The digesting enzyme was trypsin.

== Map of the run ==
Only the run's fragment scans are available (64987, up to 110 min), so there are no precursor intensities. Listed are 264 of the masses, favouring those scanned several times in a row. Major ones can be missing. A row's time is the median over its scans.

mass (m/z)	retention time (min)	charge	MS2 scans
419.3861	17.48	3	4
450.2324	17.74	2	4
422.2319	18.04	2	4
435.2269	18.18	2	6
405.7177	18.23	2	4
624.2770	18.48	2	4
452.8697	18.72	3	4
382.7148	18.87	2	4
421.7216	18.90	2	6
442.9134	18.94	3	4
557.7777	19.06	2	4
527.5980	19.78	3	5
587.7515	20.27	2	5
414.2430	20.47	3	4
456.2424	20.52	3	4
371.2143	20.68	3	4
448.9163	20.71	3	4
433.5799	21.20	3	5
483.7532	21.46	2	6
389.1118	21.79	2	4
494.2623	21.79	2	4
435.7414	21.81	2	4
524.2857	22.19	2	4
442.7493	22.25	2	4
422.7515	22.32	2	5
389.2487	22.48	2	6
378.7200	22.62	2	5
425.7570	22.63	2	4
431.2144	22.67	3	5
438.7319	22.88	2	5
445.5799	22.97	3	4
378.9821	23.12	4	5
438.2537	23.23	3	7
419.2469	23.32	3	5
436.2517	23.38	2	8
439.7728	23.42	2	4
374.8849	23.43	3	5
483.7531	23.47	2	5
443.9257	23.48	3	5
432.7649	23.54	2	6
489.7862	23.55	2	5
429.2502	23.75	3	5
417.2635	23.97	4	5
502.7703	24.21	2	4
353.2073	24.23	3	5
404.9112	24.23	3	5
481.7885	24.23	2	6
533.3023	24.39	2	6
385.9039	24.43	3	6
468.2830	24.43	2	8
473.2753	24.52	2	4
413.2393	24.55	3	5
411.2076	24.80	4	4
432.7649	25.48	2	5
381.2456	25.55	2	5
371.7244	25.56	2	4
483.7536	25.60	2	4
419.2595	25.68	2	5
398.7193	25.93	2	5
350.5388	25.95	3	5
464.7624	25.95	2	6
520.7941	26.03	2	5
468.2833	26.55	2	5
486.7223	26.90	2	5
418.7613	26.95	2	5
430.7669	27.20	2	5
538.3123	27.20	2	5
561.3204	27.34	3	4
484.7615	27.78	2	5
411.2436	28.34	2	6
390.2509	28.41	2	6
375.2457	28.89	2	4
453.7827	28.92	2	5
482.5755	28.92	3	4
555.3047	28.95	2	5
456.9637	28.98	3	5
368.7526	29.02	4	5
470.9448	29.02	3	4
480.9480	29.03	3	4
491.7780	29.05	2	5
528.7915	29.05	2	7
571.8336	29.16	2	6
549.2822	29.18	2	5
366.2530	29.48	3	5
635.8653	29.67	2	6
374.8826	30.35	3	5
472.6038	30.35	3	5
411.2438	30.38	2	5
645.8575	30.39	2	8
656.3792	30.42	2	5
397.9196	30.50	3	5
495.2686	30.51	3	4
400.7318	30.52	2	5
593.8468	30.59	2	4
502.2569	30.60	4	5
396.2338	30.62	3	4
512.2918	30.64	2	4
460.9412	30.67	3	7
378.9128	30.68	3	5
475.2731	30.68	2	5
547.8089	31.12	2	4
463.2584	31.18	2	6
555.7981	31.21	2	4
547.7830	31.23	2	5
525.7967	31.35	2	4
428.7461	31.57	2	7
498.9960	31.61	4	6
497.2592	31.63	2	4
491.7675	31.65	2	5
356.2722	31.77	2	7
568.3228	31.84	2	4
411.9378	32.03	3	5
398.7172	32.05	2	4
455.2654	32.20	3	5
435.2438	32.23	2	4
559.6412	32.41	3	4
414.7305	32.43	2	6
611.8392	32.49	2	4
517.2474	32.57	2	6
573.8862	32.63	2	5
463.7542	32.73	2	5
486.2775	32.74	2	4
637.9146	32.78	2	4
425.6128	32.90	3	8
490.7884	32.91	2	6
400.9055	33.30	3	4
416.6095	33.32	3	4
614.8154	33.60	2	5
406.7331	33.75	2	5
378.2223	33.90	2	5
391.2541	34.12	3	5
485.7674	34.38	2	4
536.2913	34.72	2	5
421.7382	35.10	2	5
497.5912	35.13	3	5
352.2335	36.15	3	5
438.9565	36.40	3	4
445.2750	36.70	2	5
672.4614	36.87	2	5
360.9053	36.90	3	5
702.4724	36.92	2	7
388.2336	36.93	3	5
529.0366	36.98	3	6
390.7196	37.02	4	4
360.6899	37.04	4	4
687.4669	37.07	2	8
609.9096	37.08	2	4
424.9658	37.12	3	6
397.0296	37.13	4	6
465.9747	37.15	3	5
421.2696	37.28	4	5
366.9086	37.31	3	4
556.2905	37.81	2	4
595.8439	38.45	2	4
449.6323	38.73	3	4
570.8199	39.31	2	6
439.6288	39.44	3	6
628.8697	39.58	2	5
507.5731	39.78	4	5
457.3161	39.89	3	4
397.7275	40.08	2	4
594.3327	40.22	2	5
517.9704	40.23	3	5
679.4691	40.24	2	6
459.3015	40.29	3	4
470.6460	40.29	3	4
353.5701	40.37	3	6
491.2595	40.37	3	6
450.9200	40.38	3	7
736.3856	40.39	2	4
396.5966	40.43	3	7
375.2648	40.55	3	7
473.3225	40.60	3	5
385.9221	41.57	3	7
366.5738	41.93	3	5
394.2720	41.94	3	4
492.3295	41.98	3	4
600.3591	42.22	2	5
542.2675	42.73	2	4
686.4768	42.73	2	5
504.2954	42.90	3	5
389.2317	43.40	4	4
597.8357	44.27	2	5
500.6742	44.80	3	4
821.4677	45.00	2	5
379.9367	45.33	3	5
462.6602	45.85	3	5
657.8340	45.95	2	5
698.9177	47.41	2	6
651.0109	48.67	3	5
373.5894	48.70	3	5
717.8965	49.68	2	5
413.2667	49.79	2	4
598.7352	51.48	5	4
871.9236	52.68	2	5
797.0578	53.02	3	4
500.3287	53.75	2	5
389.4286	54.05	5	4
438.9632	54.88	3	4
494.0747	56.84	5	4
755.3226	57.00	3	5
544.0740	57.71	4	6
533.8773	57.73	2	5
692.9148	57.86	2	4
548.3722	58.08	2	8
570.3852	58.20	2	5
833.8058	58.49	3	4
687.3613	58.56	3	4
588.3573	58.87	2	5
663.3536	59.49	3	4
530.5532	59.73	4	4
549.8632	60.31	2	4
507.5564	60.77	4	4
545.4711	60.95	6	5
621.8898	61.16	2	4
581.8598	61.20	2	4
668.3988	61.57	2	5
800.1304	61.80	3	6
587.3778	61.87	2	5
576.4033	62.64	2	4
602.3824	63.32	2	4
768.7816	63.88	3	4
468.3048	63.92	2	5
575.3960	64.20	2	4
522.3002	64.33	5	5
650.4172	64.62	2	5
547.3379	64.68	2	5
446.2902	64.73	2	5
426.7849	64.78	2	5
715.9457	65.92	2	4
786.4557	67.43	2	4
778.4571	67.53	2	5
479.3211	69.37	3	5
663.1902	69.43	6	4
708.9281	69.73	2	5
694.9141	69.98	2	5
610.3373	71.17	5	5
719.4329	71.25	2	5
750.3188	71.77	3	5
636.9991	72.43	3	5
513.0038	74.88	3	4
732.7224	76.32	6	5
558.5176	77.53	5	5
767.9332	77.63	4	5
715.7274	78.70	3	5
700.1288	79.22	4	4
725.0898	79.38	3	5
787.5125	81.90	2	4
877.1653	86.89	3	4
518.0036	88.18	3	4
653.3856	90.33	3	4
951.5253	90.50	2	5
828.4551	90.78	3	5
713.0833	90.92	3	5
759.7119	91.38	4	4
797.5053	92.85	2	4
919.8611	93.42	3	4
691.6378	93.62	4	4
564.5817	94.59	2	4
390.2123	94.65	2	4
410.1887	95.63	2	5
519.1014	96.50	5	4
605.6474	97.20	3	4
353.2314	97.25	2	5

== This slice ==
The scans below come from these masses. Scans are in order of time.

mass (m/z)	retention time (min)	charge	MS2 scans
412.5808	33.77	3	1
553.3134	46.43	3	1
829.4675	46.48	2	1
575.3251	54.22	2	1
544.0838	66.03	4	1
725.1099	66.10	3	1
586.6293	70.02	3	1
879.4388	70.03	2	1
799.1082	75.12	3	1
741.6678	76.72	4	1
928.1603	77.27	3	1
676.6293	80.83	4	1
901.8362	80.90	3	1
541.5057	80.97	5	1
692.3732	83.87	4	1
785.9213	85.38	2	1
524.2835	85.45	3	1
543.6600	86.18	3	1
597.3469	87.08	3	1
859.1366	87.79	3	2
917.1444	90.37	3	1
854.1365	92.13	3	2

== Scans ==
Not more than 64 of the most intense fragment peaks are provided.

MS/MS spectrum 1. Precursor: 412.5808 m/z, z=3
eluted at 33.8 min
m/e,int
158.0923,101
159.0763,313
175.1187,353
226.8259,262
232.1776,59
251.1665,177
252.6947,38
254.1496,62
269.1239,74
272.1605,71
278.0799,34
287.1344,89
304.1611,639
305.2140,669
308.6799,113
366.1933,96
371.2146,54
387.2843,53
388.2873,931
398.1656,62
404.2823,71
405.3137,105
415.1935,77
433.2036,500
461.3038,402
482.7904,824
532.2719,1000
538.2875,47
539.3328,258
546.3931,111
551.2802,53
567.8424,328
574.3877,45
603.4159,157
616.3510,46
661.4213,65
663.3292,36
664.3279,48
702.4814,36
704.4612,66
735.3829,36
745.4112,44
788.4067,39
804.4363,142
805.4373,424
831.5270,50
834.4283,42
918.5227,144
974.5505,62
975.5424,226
Assignments:
| m/z | ion |
|---|---|
| 532.2719 | y4 |
| 482.7904 | y5++ |
| 305.2140 | whole tag |
| 304.1611 | y2 |
| 433.2036 | y3 |
| 175.1187 | y1 |
| 567.8424 | y7++ |
| 159.0763 | b2 |
| 539.3328 | y6++ |
| 603.4159 | int(GLK[+304.2071]) |
| 546.3931 | int(LK[+304.2071]) |
| 158.0923 | y1-NH3 |
| 287.1344 | y2-NH3 |
| 415.1935 | y3-H2O |
| 272.1605 | b3 |
| 704.4612 | b4 |
| 661.4213 | int(K[+304.2071]VE) |
| 254.1496 | b3-H2O |
| 702.4814 | int(GLK[+304.2071]V) |
Best candidate: TGLK[+304.2071]VEER
Certainty: almost certain
Alternatives: none

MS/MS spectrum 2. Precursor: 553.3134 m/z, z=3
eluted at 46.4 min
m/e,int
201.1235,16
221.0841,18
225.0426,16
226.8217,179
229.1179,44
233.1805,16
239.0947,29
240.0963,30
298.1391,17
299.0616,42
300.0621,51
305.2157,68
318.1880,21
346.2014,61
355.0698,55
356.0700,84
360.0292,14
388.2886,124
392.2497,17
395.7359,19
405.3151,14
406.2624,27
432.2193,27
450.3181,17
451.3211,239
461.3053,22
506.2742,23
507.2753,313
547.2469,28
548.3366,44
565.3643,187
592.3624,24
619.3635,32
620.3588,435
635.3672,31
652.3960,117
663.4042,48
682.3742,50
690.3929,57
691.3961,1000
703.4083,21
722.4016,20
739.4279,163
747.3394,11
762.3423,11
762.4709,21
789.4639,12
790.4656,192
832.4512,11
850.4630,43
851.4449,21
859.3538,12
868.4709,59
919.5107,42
Assignments:
| m/z | ion |
|---|---|
| 691.3961 | b4 |
| 620.3588 | b3 |
| 507.2753 | b2 |
| 451.3211 | y1 |
| 790.4656 | b5 |
| 565.3643 | y2 |
| 739.4279 | y4 |
| 652.3960 | y3 |
| 305.2157 | whole tag |
| 868.4709 | y5 |
| 663.4042 | a4 |
| 548.3366 | y2-NH3 |
| 229.1179 | int(DI) |
| 850.4630 | y5-H2O |
| 919.5107 | b6 |
| 635.3672 | y3-NH3 |
| 592.3624 | a3 |
| 762.4709 | a5 |
| 851.4449 | y5-NH3 |
| 318.1880 | y3-NH3++ |
| 722.4016 | y4-NH3 |
| 392.2497 | b1 |
| 201.1235 | int(DI-CO) |
Best candidate: [+304.2071]-SDIAVESSNK[+304.2071]
Certainty: almost certain
Alternatives: none

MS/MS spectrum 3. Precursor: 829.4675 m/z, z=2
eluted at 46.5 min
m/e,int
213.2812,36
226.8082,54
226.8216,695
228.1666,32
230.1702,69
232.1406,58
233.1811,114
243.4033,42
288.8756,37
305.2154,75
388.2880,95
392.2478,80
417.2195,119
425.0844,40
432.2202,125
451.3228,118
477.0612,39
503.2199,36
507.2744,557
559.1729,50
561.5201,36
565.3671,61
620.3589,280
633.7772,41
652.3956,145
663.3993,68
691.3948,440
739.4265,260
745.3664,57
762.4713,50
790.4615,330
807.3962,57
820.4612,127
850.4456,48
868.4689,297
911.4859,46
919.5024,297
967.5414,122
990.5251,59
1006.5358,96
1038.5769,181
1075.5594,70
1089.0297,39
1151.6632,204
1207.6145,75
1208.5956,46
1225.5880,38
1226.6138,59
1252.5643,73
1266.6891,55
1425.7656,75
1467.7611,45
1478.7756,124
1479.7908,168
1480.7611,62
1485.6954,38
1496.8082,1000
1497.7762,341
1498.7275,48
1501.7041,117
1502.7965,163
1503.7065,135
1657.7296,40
The same neutral mass as scan 2, at another charge and at about the same time. The peaks in common include that scan's b4, b5, b6, y1, y2, y3, y4 and y5.
Assignments:
| m/z | ion |
|---|---|
| 507.2744 | b2 |
| 691.3948 | b4 |
| 790.4615 | b5 |
| 919.5024 | b6 |
| 868.4689 | y5 |
| 620.3589 | b3 |
| 739.4265 | y4 |
| 1151.6632 | y8 |
| 1038.5769 | y7 |
| 652.3956 | y3 |
| 820.4612 | parent-H2O++ |
| 967.5414 | y6 |
| 451.3228 | y1 |
| 1006.5358 | b7 |
| 392.2478 | b1 |
| 305.2154 | whole tag |
| 1207.6145 | b9 |
| 1075.5594 | b8-H2O |
| 663.3993 | a4 |
| 565.3671 | y2 |
| 1266.6891 | y9 |
| 762.4713 | a5 |
Best candidate: [+304.2071]-SDIAVESSNK[+304.2071]
Certainty: almost certain
Alternatives: none

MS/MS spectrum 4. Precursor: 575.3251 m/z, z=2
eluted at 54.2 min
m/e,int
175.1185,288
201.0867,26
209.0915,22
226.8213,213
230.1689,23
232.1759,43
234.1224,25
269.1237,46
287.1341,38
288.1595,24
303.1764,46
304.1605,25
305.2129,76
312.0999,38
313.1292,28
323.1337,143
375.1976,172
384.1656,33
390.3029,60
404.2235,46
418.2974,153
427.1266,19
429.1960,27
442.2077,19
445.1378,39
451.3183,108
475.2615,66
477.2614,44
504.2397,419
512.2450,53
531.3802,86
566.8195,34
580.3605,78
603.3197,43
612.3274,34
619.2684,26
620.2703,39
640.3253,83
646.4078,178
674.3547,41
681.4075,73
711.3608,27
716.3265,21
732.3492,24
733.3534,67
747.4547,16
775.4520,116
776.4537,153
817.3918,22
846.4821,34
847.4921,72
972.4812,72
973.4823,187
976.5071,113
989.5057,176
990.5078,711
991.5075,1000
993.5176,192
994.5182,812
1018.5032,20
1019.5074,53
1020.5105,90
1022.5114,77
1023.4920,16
Assignments:
| m/z | ion |
|---|---|
| 504.2397 | y4 |
| 175.1185 | y1 |
| 646.4078 | b3 |
| 375.1976 | y3 |
| 418.2974 | b1 |
| 775.4520 | b4 |
| 531.3802 | b2 |
| 305.2129 | whole tag |
| 390.3029 | a1 |
| 287.1341 | y2-NH3 |
| 846.4821 | b5 |
| 429.1960 | int(LDEA) |
| 619.2684 | y5 |
| 304.1605 | y2 |
| 732.3492 | y6 |
| 747.4547 | a4 |
Best candidate: [+304.2071]-LLDEAER
Certainty: almost certain
Alternatives: none

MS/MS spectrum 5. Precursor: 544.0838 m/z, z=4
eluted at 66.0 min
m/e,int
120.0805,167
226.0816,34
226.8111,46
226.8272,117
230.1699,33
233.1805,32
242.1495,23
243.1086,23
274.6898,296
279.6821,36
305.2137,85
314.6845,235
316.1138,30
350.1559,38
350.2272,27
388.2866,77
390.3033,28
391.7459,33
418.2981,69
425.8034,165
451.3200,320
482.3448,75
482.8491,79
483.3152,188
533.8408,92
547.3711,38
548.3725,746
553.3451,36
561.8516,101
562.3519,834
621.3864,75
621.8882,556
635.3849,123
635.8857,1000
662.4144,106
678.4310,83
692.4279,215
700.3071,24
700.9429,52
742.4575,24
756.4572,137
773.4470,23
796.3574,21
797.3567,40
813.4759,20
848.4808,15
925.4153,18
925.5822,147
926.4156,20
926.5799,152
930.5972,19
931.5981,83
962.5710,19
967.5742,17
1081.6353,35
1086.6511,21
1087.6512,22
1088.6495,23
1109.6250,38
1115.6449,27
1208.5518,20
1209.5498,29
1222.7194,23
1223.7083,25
Assignments:
| m/z | ion |
|---|---|
| 635.8857 | b6++ |
| 562.3519 | b5++ |
| 548.3725 | y2 |
| 451.3200 | y1 |
| 274.6898 | y2++ |
| 692.4279 | b7++ |
| 483.3152 | b3++ |
| 120.0805 | imm(F) |
| 425.8034 | b2++ |
| 756.4572 | b8++ |
| 662.4144 | y3 |
| 533.8408 | b4++ |
| 305.2137 | whole tag |
| 418.2981 | b1 |
| 553.3451 | b5-H2O++ |
| 390.3033 | a1 |
| 242.1495 | int(LQ) |
| 243.1086 | int(QN) |
| 773.4470 | y4-NH3 |
| 813.4759 | b9++ |
Best candidate: [+304.2071]-LK[+304.2071]DTGFLQNPK[+304.2071]
Certainty: almost certain
Alternatives: none

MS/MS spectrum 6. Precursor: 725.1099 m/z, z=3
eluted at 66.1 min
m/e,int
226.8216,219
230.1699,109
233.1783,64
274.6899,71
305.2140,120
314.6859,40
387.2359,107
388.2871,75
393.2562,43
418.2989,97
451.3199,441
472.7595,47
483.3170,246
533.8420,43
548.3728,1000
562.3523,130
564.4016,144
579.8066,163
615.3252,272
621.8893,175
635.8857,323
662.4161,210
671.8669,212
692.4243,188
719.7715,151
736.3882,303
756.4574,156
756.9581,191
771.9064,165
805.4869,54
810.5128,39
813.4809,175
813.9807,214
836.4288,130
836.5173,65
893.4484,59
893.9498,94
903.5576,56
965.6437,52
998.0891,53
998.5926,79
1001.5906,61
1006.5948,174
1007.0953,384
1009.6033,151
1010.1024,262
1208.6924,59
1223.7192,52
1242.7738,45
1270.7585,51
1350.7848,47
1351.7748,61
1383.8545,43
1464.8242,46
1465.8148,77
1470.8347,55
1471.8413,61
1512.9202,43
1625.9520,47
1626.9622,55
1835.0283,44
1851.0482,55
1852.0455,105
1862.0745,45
The same neutral mass as scan 5, at another charge and at about the same time. Recurring here: scan 5's b6++, b7++, b8++, b9++, y1, y2, y2++ and y3.
Assignments:
| m/z | ion |
|---|---|
| 548.3728 | y2 |
| 451.3199 | y1 |
| 635.8857 | b6++ |
| 483.3170 | b3++ |
| 813.9807 | b9++ isotope |
| 662.4161 | y3 |
| 756.9581 | b8++ isotope |
| 692.4243 | b7++ |
| 813.4809 | b9++ |
| 756.4574 | b8++ |
| 562.3523 | b5++ |
| 305.2140 | whole tag |
| 418.2989 | b1 |
| 274.6899 | y2++ |
| 1208.6924 | y8 |
| 903.5576 | y5 |
| 1626.9622 | b9 isotope |
| 1270.7585 | b6 |
| 1625.9520 | b9 |
| 1242.7738 | a6 |
| 1383.8545 | b7 |
| 533.8420 | b4++ |
Best candidate: [+304.2071]-LK[+304.2071]DTGFLQNPK[+304.2071]
Certainty: almost certain
Alternatives: none

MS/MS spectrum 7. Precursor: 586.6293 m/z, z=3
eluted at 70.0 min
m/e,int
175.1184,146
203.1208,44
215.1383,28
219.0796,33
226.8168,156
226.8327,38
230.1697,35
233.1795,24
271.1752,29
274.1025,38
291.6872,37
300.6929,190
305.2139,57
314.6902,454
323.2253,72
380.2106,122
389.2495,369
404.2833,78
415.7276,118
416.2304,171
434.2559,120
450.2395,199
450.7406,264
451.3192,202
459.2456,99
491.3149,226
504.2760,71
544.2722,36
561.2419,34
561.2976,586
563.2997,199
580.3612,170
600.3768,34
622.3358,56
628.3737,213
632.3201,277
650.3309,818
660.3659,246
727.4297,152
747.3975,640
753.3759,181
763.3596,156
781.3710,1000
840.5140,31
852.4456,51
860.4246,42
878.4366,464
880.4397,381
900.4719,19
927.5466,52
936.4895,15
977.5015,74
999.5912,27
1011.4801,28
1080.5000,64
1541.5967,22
Assignments:
| m/z | ion |
|---|---|
| 781.3710 | b4 |
| 650.3309 | b3 |
| 747.3975 | y7 |
| 561.2976 | y5 |
| 878.4366 | y8 |
| 880.4397 | b5 |
| 389.2495 | y3 |
| 632.3201 | b3-H2O |
| 660.3659 | y6 |
| 563.2997 | b2 |
| 753.3759 | a4 |
| 763.3596 | b4-H2O |
| 175.1184 | y1 |
| 434.2559 | b1 |
| 977.5015 | y9 |
| 504.2760 | y4 |
| 1080.5000 | b7-H2O |
| 305.2139 | whole tag |
| 622.3358 | a3 |
| 852.4456 | a5 |
| 860.4246 | y8-H2O |
| 274.1025 | int(GDT) |
| 544.2722 | y5-NH3 |
| 219.0796 | int(SM) |
| 271.1752 | y2-NH3 |
| 1011.4801 | b6 |
| 215.1383 | int(TL) |
Best candidate: [+304.2071]-EESMVMSVGDTLR
Certainty: almost certain
Alternatives: none
Further peaks fit a co-eluting peptide: [+304.2071]-VSHMASLFEK[+304.2071] (3+), giving y1 451.3192, b2 491.3149, y2 580.3612, b3 628.3737, y3 727.4297, y4 840.5140, y5 927.5466

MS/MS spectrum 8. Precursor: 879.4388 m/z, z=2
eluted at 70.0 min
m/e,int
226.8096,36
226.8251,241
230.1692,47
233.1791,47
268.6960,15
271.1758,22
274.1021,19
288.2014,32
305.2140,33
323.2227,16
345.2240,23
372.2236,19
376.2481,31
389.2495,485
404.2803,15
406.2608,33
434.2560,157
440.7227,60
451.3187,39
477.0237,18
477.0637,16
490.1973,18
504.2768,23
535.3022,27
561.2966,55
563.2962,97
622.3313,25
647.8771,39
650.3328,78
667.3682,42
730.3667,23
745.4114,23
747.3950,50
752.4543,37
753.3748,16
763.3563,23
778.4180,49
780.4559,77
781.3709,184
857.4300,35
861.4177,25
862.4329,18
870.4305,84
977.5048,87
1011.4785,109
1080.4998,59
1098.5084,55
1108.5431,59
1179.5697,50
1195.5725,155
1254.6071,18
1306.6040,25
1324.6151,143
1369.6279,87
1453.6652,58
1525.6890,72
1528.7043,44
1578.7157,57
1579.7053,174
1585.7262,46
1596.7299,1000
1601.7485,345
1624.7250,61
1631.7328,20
Same neutral mass as scan 7, at another charge and at about the same time. Recurring here: scan 7's b3, b4, b6, y3, y4, y5, y7 and y9.
Assignments:
| m/z | ion |
|---|---|
| 389.2495 | y3 |
| 781.3709 | b4 |
| 434.2560 | b1 |
| 1195.5725 | y11 |
| 1324.6151 | y12 |
| 1011.4785 | b6 |
| 563.2962 | b2 |
| 1369.6279 | b10 |
| 977.5048 | y9 |
| 870.4305 | parent-H2O++ |
| 650.3328 | b3 |
| 1108.5431 | y10 |
| 1080.4998 | b7-H2O |
| 561.2966 | y5 |
| 1098.5084 | b7 |
| 747.3950 | y7 |
| 1179.5697 | b8-H2O |
| 406.2608 | a1 |
| 305.2140 | whole tag |
| 288.2014 | y2 |
| 535.3022 | a2 |
| 861.4177 | y8-NH3 |
| 1306.6040 | y12-H2O |
| 622.3313 | a3 |
| 504.2768 | y4 |
| 730.3667 | y7-NH3 |
| 763.3563 | b4-H2O |
| 271.1758 | y2-NH3 |
| 372.2236 | y3-NH3 |
| 274.1021 | int(GDT) |
| 1254.6071 | b9 |
| 862.4329 | b5-H2O |
| 753.3748 | a4 |
Best candidate: [+304.2071]-EESMVMSVGDTLR
Certainty: almost certain
Alternatives: none

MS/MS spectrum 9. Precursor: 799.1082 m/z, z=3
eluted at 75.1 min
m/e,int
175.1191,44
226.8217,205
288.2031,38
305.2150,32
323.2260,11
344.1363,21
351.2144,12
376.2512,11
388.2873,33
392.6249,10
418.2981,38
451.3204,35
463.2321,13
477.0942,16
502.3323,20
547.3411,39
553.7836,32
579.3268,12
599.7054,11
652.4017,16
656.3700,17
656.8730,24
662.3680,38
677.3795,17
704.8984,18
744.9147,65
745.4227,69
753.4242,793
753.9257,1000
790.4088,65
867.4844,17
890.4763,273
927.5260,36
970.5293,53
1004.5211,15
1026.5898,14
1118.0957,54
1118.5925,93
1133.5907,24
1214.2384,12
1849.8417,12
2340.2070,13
Assignments:
| m/z | ion |
|---|---|
| 753.9257 | y14++ isotope |
| 753.4242 | y14++ |
| 890.4763 | b5 |
| 745.4227 | y14-NH3++ isotope |
| 744.9147 | y14-NH3++ |
| 175.1191 | y1 |
| 547.3411 | b2 |
| 662.3680 | b3 |
| 288.2031 | y2 |
| 418.2981 | b1 |
| 927.5260 | y9 |
| 305.2150 | whole tag |
| 656.8730 | y12++ isotope |
| 502.3323 | y4 |
| 704.8984 | y13++ |
| 867.4844 | y16++ |
| 656.3700 | y12++ |
| 1026.5898 | y10 |
| 351.2144 | int(PPR) |
| 579.3268 | int(PPREV) |
Best candidate: [+304.2071]-IEDIDPPREVPGAAETILR
Certainty: almost certain
Alternatives: none

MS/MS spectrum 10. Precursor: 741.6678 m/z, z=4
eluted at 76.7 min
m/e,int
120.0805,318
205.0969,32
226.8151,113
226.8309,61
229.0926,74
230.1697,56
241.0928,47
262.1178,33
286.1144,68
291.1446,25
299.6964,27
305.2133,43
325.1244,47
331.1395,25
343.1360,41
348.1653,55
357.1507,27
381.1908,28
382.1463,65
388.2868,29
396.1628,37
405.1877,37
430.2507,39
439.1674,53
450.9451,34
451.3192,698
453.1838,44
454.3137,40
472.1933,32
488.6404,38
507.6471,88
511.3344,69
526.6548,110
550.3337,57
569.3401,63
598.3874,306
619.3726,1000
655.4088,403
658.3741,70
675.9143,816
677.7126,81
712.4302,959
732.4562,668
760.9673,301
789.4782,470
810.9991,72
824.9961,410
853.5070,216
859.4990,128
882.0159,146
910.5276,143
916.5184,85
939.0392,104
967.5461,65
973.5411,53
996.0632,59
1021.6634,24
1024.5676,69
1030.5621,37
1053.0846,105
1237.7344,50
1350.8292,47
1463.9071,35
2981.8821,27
Assignments:
| m/z | ion |
|---|---|
| 619.3726 | b6++ |
| 712.4302 | y4 |
| 675.9143 | b7++ |
| 451.3192 | y1 |
| 732.4562 | b8++ |
| 789.4782 | b10++ |
| 824.9961 | b11++ |
| 655.4088 | y3 |
| 120.0805 | imm(F) |
| 598.3874 | y2 |
| 760.9673 | b9++ |
| 853.5070 | b12++ |
| 882.0159 | b13++ |
| 910.5276 | b14++ |
| 859.4990 | y5 |
| 1053.0846 | b19++ |
| 939.0392 | b15++ |
| 916.5184 | y6 |
| 229.0926 | int(GGGG) |
| 511.3344 | b4++ |
| 1024.5676 | b18++ |
| 967.5461 | b16++ |
| 996.0632 | b17++ |
| 973.5411 | y7 |
| 1237.7344 | b6 |
| 1350.8292 | b7 |
| 305.2133 | whole tag |
| 454.3137 | b3++ |
| 430.2507 | y5++ |
| 1030.5621 | y8 |
| 1463.9071 | b8 |
| 262.1178 | int(GGF) |
| 205.0969 | int(GF) |
| 299.6964 | y2++ |
| 1021.6634 | b4 |
Best candidate: [+304.2071]-K[+304.2071]GLNTDILGGAGGGGGGGGFGGFK[+304.2071]
Certainty: almost certain
Alternatives: none

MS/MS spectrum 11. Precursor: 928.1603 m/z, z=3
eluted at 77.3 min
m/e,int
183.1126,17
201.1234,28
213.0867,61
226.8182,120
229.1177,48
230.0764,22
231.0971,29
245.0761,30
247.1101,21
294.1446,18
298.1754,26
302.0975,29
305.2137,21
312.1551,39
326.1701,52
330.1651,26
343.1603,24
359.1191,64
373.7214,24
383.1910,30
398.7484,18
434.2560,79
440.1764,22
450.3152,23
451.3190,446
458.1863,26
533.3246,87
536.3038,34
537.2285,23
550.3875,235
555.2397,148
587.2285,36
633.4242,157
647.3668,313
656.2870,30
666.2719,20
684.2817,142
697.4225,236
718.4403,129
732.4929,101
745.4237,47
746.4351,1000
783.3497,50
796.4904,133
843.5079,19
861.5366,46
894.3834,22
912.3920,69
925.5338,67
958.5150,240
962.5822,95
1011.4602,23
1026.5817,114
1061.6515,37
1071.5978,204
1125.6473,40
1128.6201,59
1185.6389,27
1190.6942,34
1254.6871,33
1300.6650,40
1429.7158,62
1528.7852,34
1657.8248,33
Assignments:
| m/z | ion |
|---|---|
| 746.4351 | b4 |
| 451.3190 | y1 |
| 647.3668 | b3 |
| 958.5150 | b6 |
| 697.4225 | y3 |
| 550.3875 | y2 |
| 1071.5978 | b7 |
| 633.4242 | y3-CH4SO |
| 555.2397 | int(PDIGGD) |
| 796.4904 | y4 |
| 718.4403 | a4 |
| 1026.5817 | y6 |
| 732.4929 | y4-CH4SO |
| 962.5822 | y6-CH4SO |
| 533.3246 | b2 |
| 434.2560 | b1 |
| 925.5338 | y5 |
| 359.1191 | int(GGDE) |
| 1429.7158 | b11 |
| 213.0867 | int(PD) |
| 1128.6201 | b8 |
| 326.1701 | int(PDI) |
| 229.1177 | int(DI) |
| 861.5366 | y5-CH4SO |
| 1125.6473 | y7 |
| 1300.6650 | b10 |
| 312.1551 | int(VPD) |
| 1061.6515 | y7-CH4SO |
| 1528.7852 | b12 |
| 1190.6942 | y8-CH4SO |
| 1254.6871 | y8 |
| 1657.8248 | b13 |
| 383.1910 | int(PDIG) |
| 245.0761 | int(DE) |
| 302.0975 | int(GDE) |
| 231.0971 | int(TE) |
| 201.1234 | int(VT) |
| 1185.6389 | b9 |
| 330.1651 | int(EVT) |
| 343.1603 | int(DIGG) |
| 230.0764 | int(GGD) |
| 305.2137 | whole tag |
| 247.1101 | int(VM[+15.9949]) |
| 398.7484 | y4++ |
| 183.1126 | int(VT-H2O) |
Best candidate: [+304.2071]-EVNVPDIGGDEVEVTEVM[+15.9949]VK[+304.2071]
Certainty: almost certain
Alternatives: none

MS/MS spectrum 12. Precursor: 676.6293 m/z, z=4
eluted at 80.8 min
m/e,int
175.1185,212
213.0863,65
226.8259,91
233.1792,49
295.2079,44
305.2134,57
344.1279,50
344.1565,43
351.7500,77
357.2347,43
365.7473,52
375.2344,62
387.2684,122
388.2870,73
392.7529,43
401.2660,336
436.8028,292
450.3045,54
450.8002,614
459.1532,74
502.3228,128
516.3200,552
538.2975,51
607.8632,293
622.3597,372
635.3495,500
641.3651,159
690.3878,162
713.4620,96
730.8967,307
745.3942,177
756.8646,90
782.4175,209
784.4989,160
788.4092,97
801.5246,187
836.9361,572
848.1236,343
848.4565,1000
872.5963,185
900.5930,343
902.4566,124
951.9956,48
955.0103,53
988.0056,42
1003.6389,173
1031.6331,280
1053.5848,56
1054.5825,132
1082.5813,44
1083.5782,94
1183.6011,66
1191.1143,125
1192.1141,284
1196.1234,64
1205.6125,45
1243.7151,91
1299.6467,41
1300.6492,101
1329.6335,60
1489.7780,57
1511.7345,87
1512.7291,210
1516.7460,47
Assignments:
| m/z | ion |
|---|---|
| 450.8002 | b6++ |
| 836.9361 | y11++ |
| 516.3200 | b7++ |
| 635.3495 | y5 |
| 622.3597 | b9++ |
| 900.5930 | b6 |
| 401.2660 | b5++ |
| 730.8967 | y9++ |
| 607.8632 | y7++ |
| 1031.6331 | b7 |
| 175.1185 | y1 |
| 782.4175 | y6 |
| 801.5246 | b5 |
| 872.5963 | a6 |
| 745.3942 | b11++ |
| 1003.6389 | a7 |
| 690.3878 | b13+++ |
| 784.4989 | b5-NH3 |
| 641.3651 | b12+++ |
| 902.4566 | y12++ |
| 788.4092 | y10++ |
| 713.4620 | b4-NH3 |
| 1243.7151 | b9 |
| 459.1532 | int(PDMD) |
| 213.0863 | int(PD) |
| 375.2344 | y3 |
| 305.2134 | whole tag |
| 1489.7780 | b11 |
| 365.7473 | b4++ |
| 538.2975 | y4 |
| 344.1279 | int(MPD) |
| 951.9956 | y13++ |
| 357.2347 | b4-NH3++ |
| 392.7529 | b5-NH3++ |
Best candidate: [+304.2071]-RGVLAVMPDMDK[+304.2071]FPYTVR
Certainty: almost certain
Alternatives: none

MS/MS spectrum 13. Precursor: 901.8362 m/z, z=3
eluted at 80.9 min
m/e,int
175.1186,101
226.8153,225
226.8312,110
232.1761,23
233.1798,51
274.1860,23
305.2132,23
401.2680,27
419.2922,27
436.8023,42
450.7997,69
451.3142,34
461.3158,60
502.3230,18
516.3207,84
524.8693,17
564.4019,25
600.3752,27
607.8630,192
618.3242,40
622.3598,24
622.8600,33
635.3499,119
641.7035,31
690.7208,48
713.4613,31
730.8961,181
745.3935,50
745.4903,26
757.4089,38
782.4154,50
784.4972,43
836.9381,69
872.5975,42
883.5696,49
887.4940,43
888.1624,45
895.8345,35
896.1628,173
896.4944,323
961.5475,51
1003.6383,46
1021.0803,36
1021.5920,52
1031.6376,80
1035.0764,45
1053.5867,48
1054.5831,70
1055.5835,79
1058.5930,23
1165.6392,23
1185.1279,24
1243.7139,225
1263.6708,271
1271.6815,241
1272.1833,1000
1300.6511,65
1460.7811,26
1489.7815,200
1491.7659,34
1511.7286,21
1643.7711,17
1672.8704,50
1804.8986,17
The same neutral mass as scan 12, at another charge and at about the same time. Recurring here: that scan's b11, b11++, y1, y5, y6, y7++, y9++ and y11++.
Assignments:
| m/z | ion |
|---|---|
| 896.4944 | parent-NH3+++ isotope |
| 1243.7139 | b9 |
| 1489.7815 | b11 |
| 607.8630 | y7++ |
| 730.8961 | y9++ |
| 896.1628 | parent-NH3+++ |
| 635.3499 | y5 |
| 175.1186 | y1 |
| 516.3207 | b7++ |
| 1031.6376 | b7 |
| 450.7997 | b6++ |
| 836.9381 | y11++ |
| 461.3158 | b1 |
| 961.5475 | b12++ |
| 782.4154 | y6 |
| 1672.8704 | y11 |
| 745.3935 | b11++ |
| 883.5696 | b6-NH3 |
| 1003.6383 | a7 |
| 1035.0764 | b13++ |
| 784.4972 | b5-NH3 |
| 618.3242 | y5-NH3 |
| 895.8345 | parent-H2O+++ |
| 622.8600 | b9++ isotope |
| 713.4613 | b4-NH3 |
| 600.3752 | b3-NH3 |
| 401.2680 | b5++ |
| 1460.7811 | y9 |
| 622.3598 | b9++ |
| 274.1860 | y2 |
| 305.2132 | whole tag |
Best candidate: [+304.2071]-RGVLAVMPDMDK[+304.2071]FPYTVR
Certainty: almost certain
Alternatives: none

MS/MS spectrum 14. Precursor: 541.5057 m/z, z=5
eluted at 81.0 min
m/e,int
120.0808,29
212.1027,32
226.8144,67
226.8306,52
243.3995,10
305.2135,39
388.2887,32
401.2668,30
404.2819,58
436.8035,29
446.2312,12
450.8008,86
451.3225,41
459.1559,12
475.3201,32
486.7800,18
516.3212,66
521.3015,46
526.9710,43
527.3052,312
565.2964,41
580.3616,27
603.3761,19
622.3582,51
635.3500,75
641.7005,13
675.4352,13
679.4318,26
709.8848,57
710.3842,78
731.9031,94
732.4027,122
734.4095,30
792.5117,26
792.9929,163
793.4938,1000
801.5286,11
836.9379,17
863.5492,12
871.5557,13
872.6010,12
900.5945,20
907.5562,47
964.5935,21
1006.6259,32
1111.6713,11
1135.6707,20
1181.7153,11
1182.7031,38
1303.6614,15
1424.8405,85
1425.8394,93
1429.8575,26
The same neutral mass as scan 12, at another charge and at about the same time. Recurring here: scan 12's b5, b5++, b6, b6++, b7++, b9++, y5 and y11++.
Assignments:
| m/z | ion |
|---|---|
| 450.8008 | b6++ |
| 635.3500 | y5 |
| 516.3212 | b7++ |
| 622.3582 | b9++ |
| 305.2135 | whole tag |
| 401.2668 | b5++ |
| 120.0808 | imm(F) |
| 900.5945 | b6 |
| 836.9379 | y11++ |
| 872.6010 | a6 |
| 1111.6713 | b8-NH3 |
| 801.5286 | b5 |
Best candidate: [+304.2071]-RGVLAVMPDMDK[+304.2071]FPYTVR
Certainty: highly likely
Alternatives: none

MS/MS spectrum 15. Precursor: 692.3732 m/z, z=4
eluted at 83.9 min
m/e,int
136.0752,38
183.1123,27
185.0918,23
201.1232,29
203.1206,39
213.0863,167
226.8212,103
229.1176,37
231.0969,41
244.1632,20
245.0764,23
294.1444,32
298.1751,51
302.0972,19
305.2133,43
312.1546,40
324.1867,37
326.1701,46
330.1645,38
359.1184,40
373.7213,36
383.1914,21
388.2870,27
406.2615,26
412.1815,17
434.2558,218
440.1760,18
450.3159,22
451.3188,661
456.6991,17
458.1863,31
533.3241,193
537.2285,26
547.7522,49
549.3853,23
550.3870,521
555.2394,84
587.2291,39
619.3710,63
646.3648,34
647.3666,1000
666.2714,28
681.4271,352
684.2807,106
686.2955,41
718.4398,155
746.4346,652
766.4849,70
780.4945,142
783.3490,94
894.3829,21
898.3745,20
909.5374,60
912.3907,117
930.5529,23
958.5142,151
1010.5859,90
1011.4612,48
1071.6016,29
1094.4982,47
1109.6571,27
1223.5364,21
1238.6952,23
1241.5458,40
Relative to scan 11, this peptide measures about 16.00 Da lighter. Shared peaks include scan 11's b1, b2, b3, b4, b6, b7, y1 and y2. Shifted by that mass: scan 11's y3 to 681.4271, y4 to 780.4945, y5 to 909.5374, y6 to 1010.5859, y7 to 1109.6571.
Assignments:
| m/z | ion |
|---|---|
| 647.3666 | b3 |
| 451.3188 | y1 |
| 746.4346 | b4 |
| 550.3870 | y2 |
| 681.4271 | y3 |
| 434.2558 | b1 |
| 533.3241 | b2 |
| 213.0863 | int(PD) |
| 718.4398 | a4 |
| 958.5142 | b6 |
| 780.4945 | y4 |
| 1010.5859 | y6 |
| 555.2394 | int(PDIGGD) |
| 619.3710 | a3 |
| 909.5374 | y5 |
| 326.1701 | int(PDI) |
| 305.2133 | whole tag |
| 231.0969 | int(TE) |
| 312.1546 | int(VPD) |
| 359.1184 | int(GGDE) |
| 330.1645 | int(EVT) |
| 229.1176 | int(DI) |
| 1071.6016 | b7 |
| 201.1232 | int(VT) |
| 183.1123 | int(VT-H2O) |
| 1109.6571 | y7 |
| 406.2615 | a1 |
| 245.0764 | int(DE) |
| 1238.6952 | y8 |
| 185.0918 | int(PD-CO) |
| 383.1914 | int(PDIG) |
| 302.0972 | int(GDE) |
Best candidate: [+304.2071]-EVNVPDIGGDEVEVTEVMVK[+304.2071]
Certainty: almost certain
Alternatives: none

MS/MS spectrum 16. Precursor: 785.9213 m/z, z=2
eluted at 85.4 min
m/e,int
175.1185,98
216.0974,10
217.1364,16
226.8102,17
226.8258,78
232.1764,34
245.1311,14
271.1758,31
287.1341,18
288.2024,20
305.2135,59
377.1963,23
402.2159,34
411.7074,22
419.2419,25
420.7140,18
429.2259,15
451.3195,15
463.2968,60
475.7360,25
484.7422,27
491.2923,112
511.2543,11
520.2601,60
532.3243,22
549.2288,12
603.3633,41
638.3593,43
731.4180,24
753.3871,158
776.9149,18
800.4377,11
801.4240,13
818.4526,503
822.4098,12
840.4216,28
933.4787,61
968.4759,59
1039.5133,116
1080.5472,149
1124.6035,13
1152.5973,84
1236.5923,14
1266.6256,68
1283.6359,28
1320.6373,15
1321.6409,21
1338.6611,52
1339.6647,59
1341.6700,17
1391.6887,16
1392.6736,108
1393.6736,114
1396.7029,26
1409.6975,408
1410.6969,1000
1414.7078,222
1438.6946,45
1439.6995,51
Assignments:
| m/z | ion |
|---|---|
| 818.4526 | y7 |
| 753.3871 | b3 |
| 1080.5472 | y9 |
| 1039.5133 | b6 |
| 491.2923 | b1 |
| 175.1185 | y1 |
| 1152.5973 | b7 |
| 933.4787 | y8 |
| 463.2968 | a1 |
| 968.4759 | b5 |
| 305.2135 | whole tag |
| 638.3593 | b2 |
| 603.3633 | y5 |
| 402.2159 | y3-NH3 |
| 271.1758 | y2-NH3 |
| 1283.6359 | b8 |
| 840.4216 | b4 |
| 419.2419 | y3 |
| 731.4180 | y6 |
| 532.3243 | y4 |
| 288.2024 | y2 |
| 287.1341 | int(SQA) |
| 776.9149 | parent-H2O++ |
| 217.1364 | int(LM-CO) |
| 245.1311 | int(LM) |
| 1124.6035 | a7 |
| 801.4240 | y7-NH3 |
| 822.4098 | b4-H2O |
| 800.4377 | y7-H2O |
| 216.0974 | int(SQ) |
Best candidate: [+304.2071]-WFDSQALMLR
Certainty: almost certain
Alternatives: none

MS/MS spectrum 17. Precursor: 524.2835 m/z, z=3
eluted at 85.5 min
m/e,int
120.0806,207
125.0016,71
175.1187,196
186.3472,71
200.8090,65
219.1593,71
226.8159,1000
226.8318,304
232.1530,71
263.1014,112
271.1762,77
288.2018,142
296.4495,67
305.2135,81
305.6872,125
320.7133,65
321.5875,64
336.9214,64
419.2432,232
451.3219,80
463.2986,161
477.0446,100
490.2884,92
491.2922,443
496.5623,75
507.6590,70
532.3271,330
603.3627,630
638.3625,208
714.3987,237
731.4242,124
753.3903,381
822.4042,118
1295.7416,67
Same neutral mass as scan 16, in a different charge state and at about the same time. The peaks in common include scan 16's b2, b3, y1, y2, y3, y4, y5 and y6.
Assignments:
| m/z | ion |
|---|---|
| 603.3627 | y5 |
| 491.2922 | b1 |
| 753.3903 | b3 |
| 532.3271 | y4 |
| 714.3987 | y6-NH3 |
| 419.2432 | y3 |
| 638.3625 | b2 |
| 120.0806 | imm(F) |
| 175.1187 | y1 |
| 463.2986 | a1 |
| 288.2018 | y2 |
| 731.4242 | y6 |
| 822.4042 | b4-H2O |
| 263.1014 | int(FD) |
| 305.2135 | whole tag |
| 271.1762 | y2-NH3 |
Best candidate: [+304.2071]-WFDSQALMLR
Certainty: almost certain
Alternatives: none

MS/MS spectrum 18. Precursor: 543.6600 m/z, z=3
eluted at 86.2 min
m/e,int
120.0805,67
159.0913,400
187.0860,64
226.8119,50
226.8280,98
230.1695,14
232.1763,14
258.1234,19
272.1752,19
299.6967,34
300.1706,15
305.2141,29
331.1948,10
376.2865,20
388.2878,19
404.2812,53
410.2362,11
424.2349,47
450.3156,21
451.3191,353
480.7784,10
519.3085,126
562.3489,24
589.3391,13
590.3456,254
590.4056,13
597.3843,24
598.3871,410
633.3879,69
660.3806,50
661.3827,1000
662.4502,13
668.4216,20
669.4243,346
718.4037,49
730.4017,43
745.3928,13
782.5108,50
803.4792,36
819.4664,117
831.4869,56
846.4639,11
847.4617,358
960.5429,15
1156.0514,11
Assignments:
| m/z | ion |
|---|---|
| 661.3827 | b4 |
| 598.3871 | y2 |
| 159.0913 | imm(W) |
| 847.4617 | b5 |
| 451.3191 | y1 |
| 669.4243 | y3 |
| 590.3456 | b3 |
| 519.3085 | b2 |
| 819.4664 | a5 |
| 633.3879 | a4 |
| 120.0805 | imm(F) |
| 404.2812 | b1 |
| 782.5108 | y4 |
| 299.6967 | y2++ |
| 305.2141 | whole tag |
| 562.3489 | a3 |
| 376.2865 | a1 |
| 272.1752 | int(WL-CO) |
| 258.1234 | int(AW) |
| 300.1706 | int(WL) |
| 960.5429 | b6 |
Best candidate: [+304.2071]-VDAAWLAFK[+304.2071]
Certainty: almost certain
Alternatives: none

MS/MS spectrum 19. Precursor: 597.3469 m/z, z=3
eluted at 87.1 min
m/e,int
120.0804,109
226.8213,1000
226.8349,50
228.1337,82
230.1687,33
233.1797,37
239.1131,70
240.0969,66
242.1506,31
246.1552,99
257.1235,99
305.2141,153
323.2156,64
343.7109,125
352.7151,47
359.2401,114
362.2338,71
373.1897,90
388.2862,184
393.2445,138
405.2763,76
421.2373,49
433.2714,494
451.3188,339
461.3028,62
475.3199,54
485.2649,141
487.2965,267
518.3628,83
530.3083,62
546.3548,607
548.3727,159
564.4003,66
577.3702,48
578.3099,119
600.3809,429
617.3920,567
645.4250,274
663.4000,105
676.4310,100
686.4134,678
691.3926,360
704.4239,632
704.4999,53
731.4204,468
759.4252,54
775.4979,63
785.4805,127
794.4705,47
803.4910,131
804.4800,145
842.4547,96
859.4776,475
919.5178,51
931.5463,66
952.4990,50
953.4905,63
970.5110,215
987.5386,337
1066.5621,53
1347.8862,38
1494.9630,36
Assignments:
| m/z | ion |
|---|---|
| 686.4134 | b5-H2O |
| 704.4239 | b5 |
| 546.3548 | b3 |
| 617.3920 | b4 |
| 433.2714 | b2 |
| 859.4776 | y7 |
| 731.4204 | y6 |
| 600.3809 | y5 |
| 987.5386 | y8 |
| 487.2965 | y4 |
| 970.5110 | y8-NH3 |
| 305.2141 | whole tag |
| 803.4910 | b6 |
| 785.4805 | b6-H2O |
| 359.2401 | y3 |
| 676.4310 | a5 |
| 246.1552 | y2 |
| 257.1235 | int(QQ) |
| 842.4547 | y7-NH3 |
| 373.1897 | int(QMI) |
| 518.3628 | a3 |
| 228.1337 | int(VQ) |
| 405.2763 | a2 |
| 362.2338 | b1 |
| 931.5463 | b7 |
| 775.4979 | a6 |
| 242.1506 | int(IQ) |
Best candidate: [+304.2071]-GALASVQQMIQLAR
Certainty: almost certain
Alternatives: none
Further peaks fit a co-eluting peptide: [+304.2071]-TDGILFDVFK[+304.2071]PPK[+304.2071] (4+), giving y1 451.3188, y2 548.3727, b3 578.3099, y3 645.4250, b4 691.3926, b5 804.4800

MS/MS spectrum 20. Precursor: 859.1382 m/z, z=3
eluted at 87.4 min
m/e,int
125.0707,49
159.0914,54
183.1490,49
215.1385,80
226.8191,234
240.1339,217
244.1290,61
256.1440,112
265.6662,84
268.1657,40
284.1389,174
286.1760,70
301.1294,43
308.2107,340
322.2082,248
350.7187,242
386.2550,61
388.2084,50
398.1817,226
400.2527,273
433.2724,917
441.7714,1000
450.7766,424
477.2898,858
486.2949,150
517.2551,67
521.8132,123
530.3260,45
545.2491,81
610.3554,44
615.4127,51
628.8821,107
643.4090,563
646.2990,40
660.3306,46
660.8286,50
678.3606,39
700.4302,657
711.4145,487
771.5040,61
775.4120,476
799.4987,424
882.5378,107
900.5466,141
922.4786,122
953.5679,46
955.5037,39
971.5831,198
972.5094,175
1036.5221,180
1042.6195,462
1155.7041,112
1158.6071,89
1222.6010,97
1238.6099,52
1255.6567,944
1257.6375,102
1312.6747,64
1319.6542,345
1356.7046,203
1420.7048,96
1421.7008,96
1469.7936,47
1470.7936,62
Assignments:
| m/z | ion |
|---|---|
| 1255.6567 | y11-CH4SO |
| 433.2724 | b1 |
| 700.4302 | b4 |
| 643.4090 | b3 |
| 711.4145 | y7-CH4SO |
| 775.4120 | y7 |
| 1042.6195 | b8 |
| 799.4987 | b5 |
| 1319.6542 | y11 |
| 398.1817 | int(PWN) |
| 240.1339 | int(PAA) |
| 1356.7046 | y12-CH4SO |
| 971.5831 | b7 |
| 1036.5221 | y9 |
| 900.5466 | b6 |
| 922.4786 | y8 |
| 1155.7041 | b9 |
| 882.5378 | b6-H2O |
| 1222.6010 | y10 |
| 1420.7048 | y12 |
| 1421.7008 | y12 isotope |
| 1158.6071 | y10-CH4SO |
| 545.2491 | int(PWNF) |
| 286.1760 | int(AIT) |
| 1470.7936 | y13-CH4SO isotope |
| 771.5040 | a5 |
| 244.1290 | int(TAA) |
| 159.0914 | imm(W) |
| 615.4127 | a3 |
| 660.8286 | y11++ isotope |
| 388.2084 | y7++ |
| 1469.7936 | y13-CH4SO |
| 953.5679 | b7-H2O |
| 660.3306 | y11++ |
| 530.3260 | b2 |
| 268.1657 | int(PIG) |
| 678.3606 | y6 |
Best candidate: [+304.2071]-QPIGVTAAITPWNFPAAM[+15.9949]ITR
Certainty: about even
Alternatives: [+304.2071]-QPIGVTAAITPWNFPSAMITR (about even)

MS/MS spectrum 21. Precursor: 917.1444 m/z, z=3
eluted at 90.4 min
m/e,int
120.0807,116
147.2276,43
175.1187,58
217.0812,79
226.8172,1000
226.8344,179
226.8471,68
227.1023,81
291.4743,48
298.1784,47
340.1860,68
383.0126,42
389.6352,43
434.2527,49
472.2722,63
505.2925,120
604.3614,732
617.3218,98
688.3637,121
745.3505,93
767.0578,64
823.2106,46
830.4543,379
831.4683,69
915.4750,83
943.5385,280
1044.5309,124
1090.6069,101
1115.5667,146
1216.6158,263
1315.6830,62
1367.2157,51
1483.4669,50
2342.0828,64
Assignments:
| m/z | ion |
|---|---|
| 604.3614 | b3 |
| 830.4543 | b5 |
| 943.5385 | b6 |
| 1216.6158 | y11 |
| 1115.5667 | y10 |
| 1044.5309 | y9 |
| 688.3637 | y6 |
| 505.2925 | b2 |
| 120.0807 | imm(F) |
| 1090.6069 | b7 |
| 617.3218 | y5 |
| 227.1023 | int(PE) |
| 217.0812 | int(SE) |
| 340.1860 | int(PEL) |
| 1315.6830 | y12 |
| 175.1187 | y1 |
| 434.2527 | b1 |
Best candidate: [+304.2071]-EAVPELFQSEVTAENLAAELER
Certainty: almost certain
Alternatives: none

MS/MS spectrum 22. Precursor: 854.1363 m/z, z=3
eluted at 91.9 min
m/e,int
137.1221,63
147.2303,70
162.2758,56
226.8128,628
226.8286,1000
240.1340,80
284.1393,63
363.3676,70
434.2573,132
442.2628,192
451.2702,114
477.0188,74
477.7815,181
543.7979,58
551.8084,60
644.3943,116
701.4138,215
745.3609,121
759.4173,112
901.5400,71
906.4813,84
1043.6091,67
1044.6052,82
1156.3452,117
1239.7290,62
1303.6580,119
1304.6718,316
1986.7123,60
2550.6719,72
Assignments:
| m/z | ion |
|---|---|
| 701.4138 | b4 |
| 434.2573 | b1 |
| 1303.6580 | y11 |
| 644.3943 | b3 |
| 759.4173 | y7 |
| 906.4813 | y8 |
| 1044.6052 | b8 isotope |
| 240.1340 | int(PAA) |
| 901.5400 | b6 |
| 1043.6091 | b8 |
| 1239.7290 | b10-H2O |
Best candidate: [+304.2071]-Q[+0.9840]PIGVTAAITPWNFPAAMITR
Certainty: highly likely
Alternatives: none

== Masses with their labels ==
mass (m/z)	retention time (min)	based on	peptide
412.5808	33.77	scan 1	TGLK[+304.2071]VEER
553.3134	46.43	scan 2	[+304.2071]-SDIAVESSNK[+304.2071]
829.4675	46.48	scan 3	[+304.2071]-SDIAVESSNK[+304.2071]
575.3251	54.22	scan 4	[+304.2071]-LLDEAER
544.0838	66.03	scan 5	[+304.2071]-LK[+304.2071]DTGFLQNPK[+304.2071]
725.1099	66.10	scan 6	[+304.2071]-LK[+304.2071]DTGFLQNPK[+304.2071]
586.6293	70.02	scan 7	[+304.2071]-EESMVMSVGDTLR
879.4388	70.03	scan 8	[+304.2071]-EESMVMSVGDTLR
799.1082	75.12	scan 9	[+304.2071]-IEDIDPPREVPGAAETILR
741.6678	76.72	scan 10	[+304.2071]-K[+304.2071]GLNTDILGGAGGGGGGGGFGGFK[+304.2071]
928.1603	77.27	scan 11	[+304.2071]-EVNVPDIGGDEVEVTEVM[+15.9949]VK[+304.2071]
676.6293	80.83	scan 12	[+304.2071]-RGVLAVMPDMDK[+304.2071]FPYTVR
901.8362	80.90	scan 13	[+304.2071]-RGVLAVMPDMDK[+304.2071]FPYTVR
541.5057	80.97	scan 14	[+304.2071]-RGVLAVMPDMDK[+304.2071]FPYTVR
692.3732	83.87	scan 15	[+304.2071]-EVNVPDIGGDEVEVTEVMVK[+304.2071]
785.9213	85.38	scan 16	[+304.2071]-WFDSQALMLR
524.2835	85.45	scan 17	[+304.2071]-WFDSQALMLR
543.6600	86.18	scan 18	[+304.2071]-VDAAWLAFK[+304.2071]
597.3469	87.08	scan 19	[+304.2071]-GALASVQQMIQLAR
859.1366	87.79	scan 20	[+304.2071]-QPIGVTAAITPWNFPAAM[+15.9949]ITR (uncertain)
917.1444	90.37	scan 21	[+304.2071]-EAVPELFQSEVTAENLAAELER
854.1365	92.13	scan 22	[+304.2071]-Q[+0.9840]PIGVTAAITPWNFPAAMITR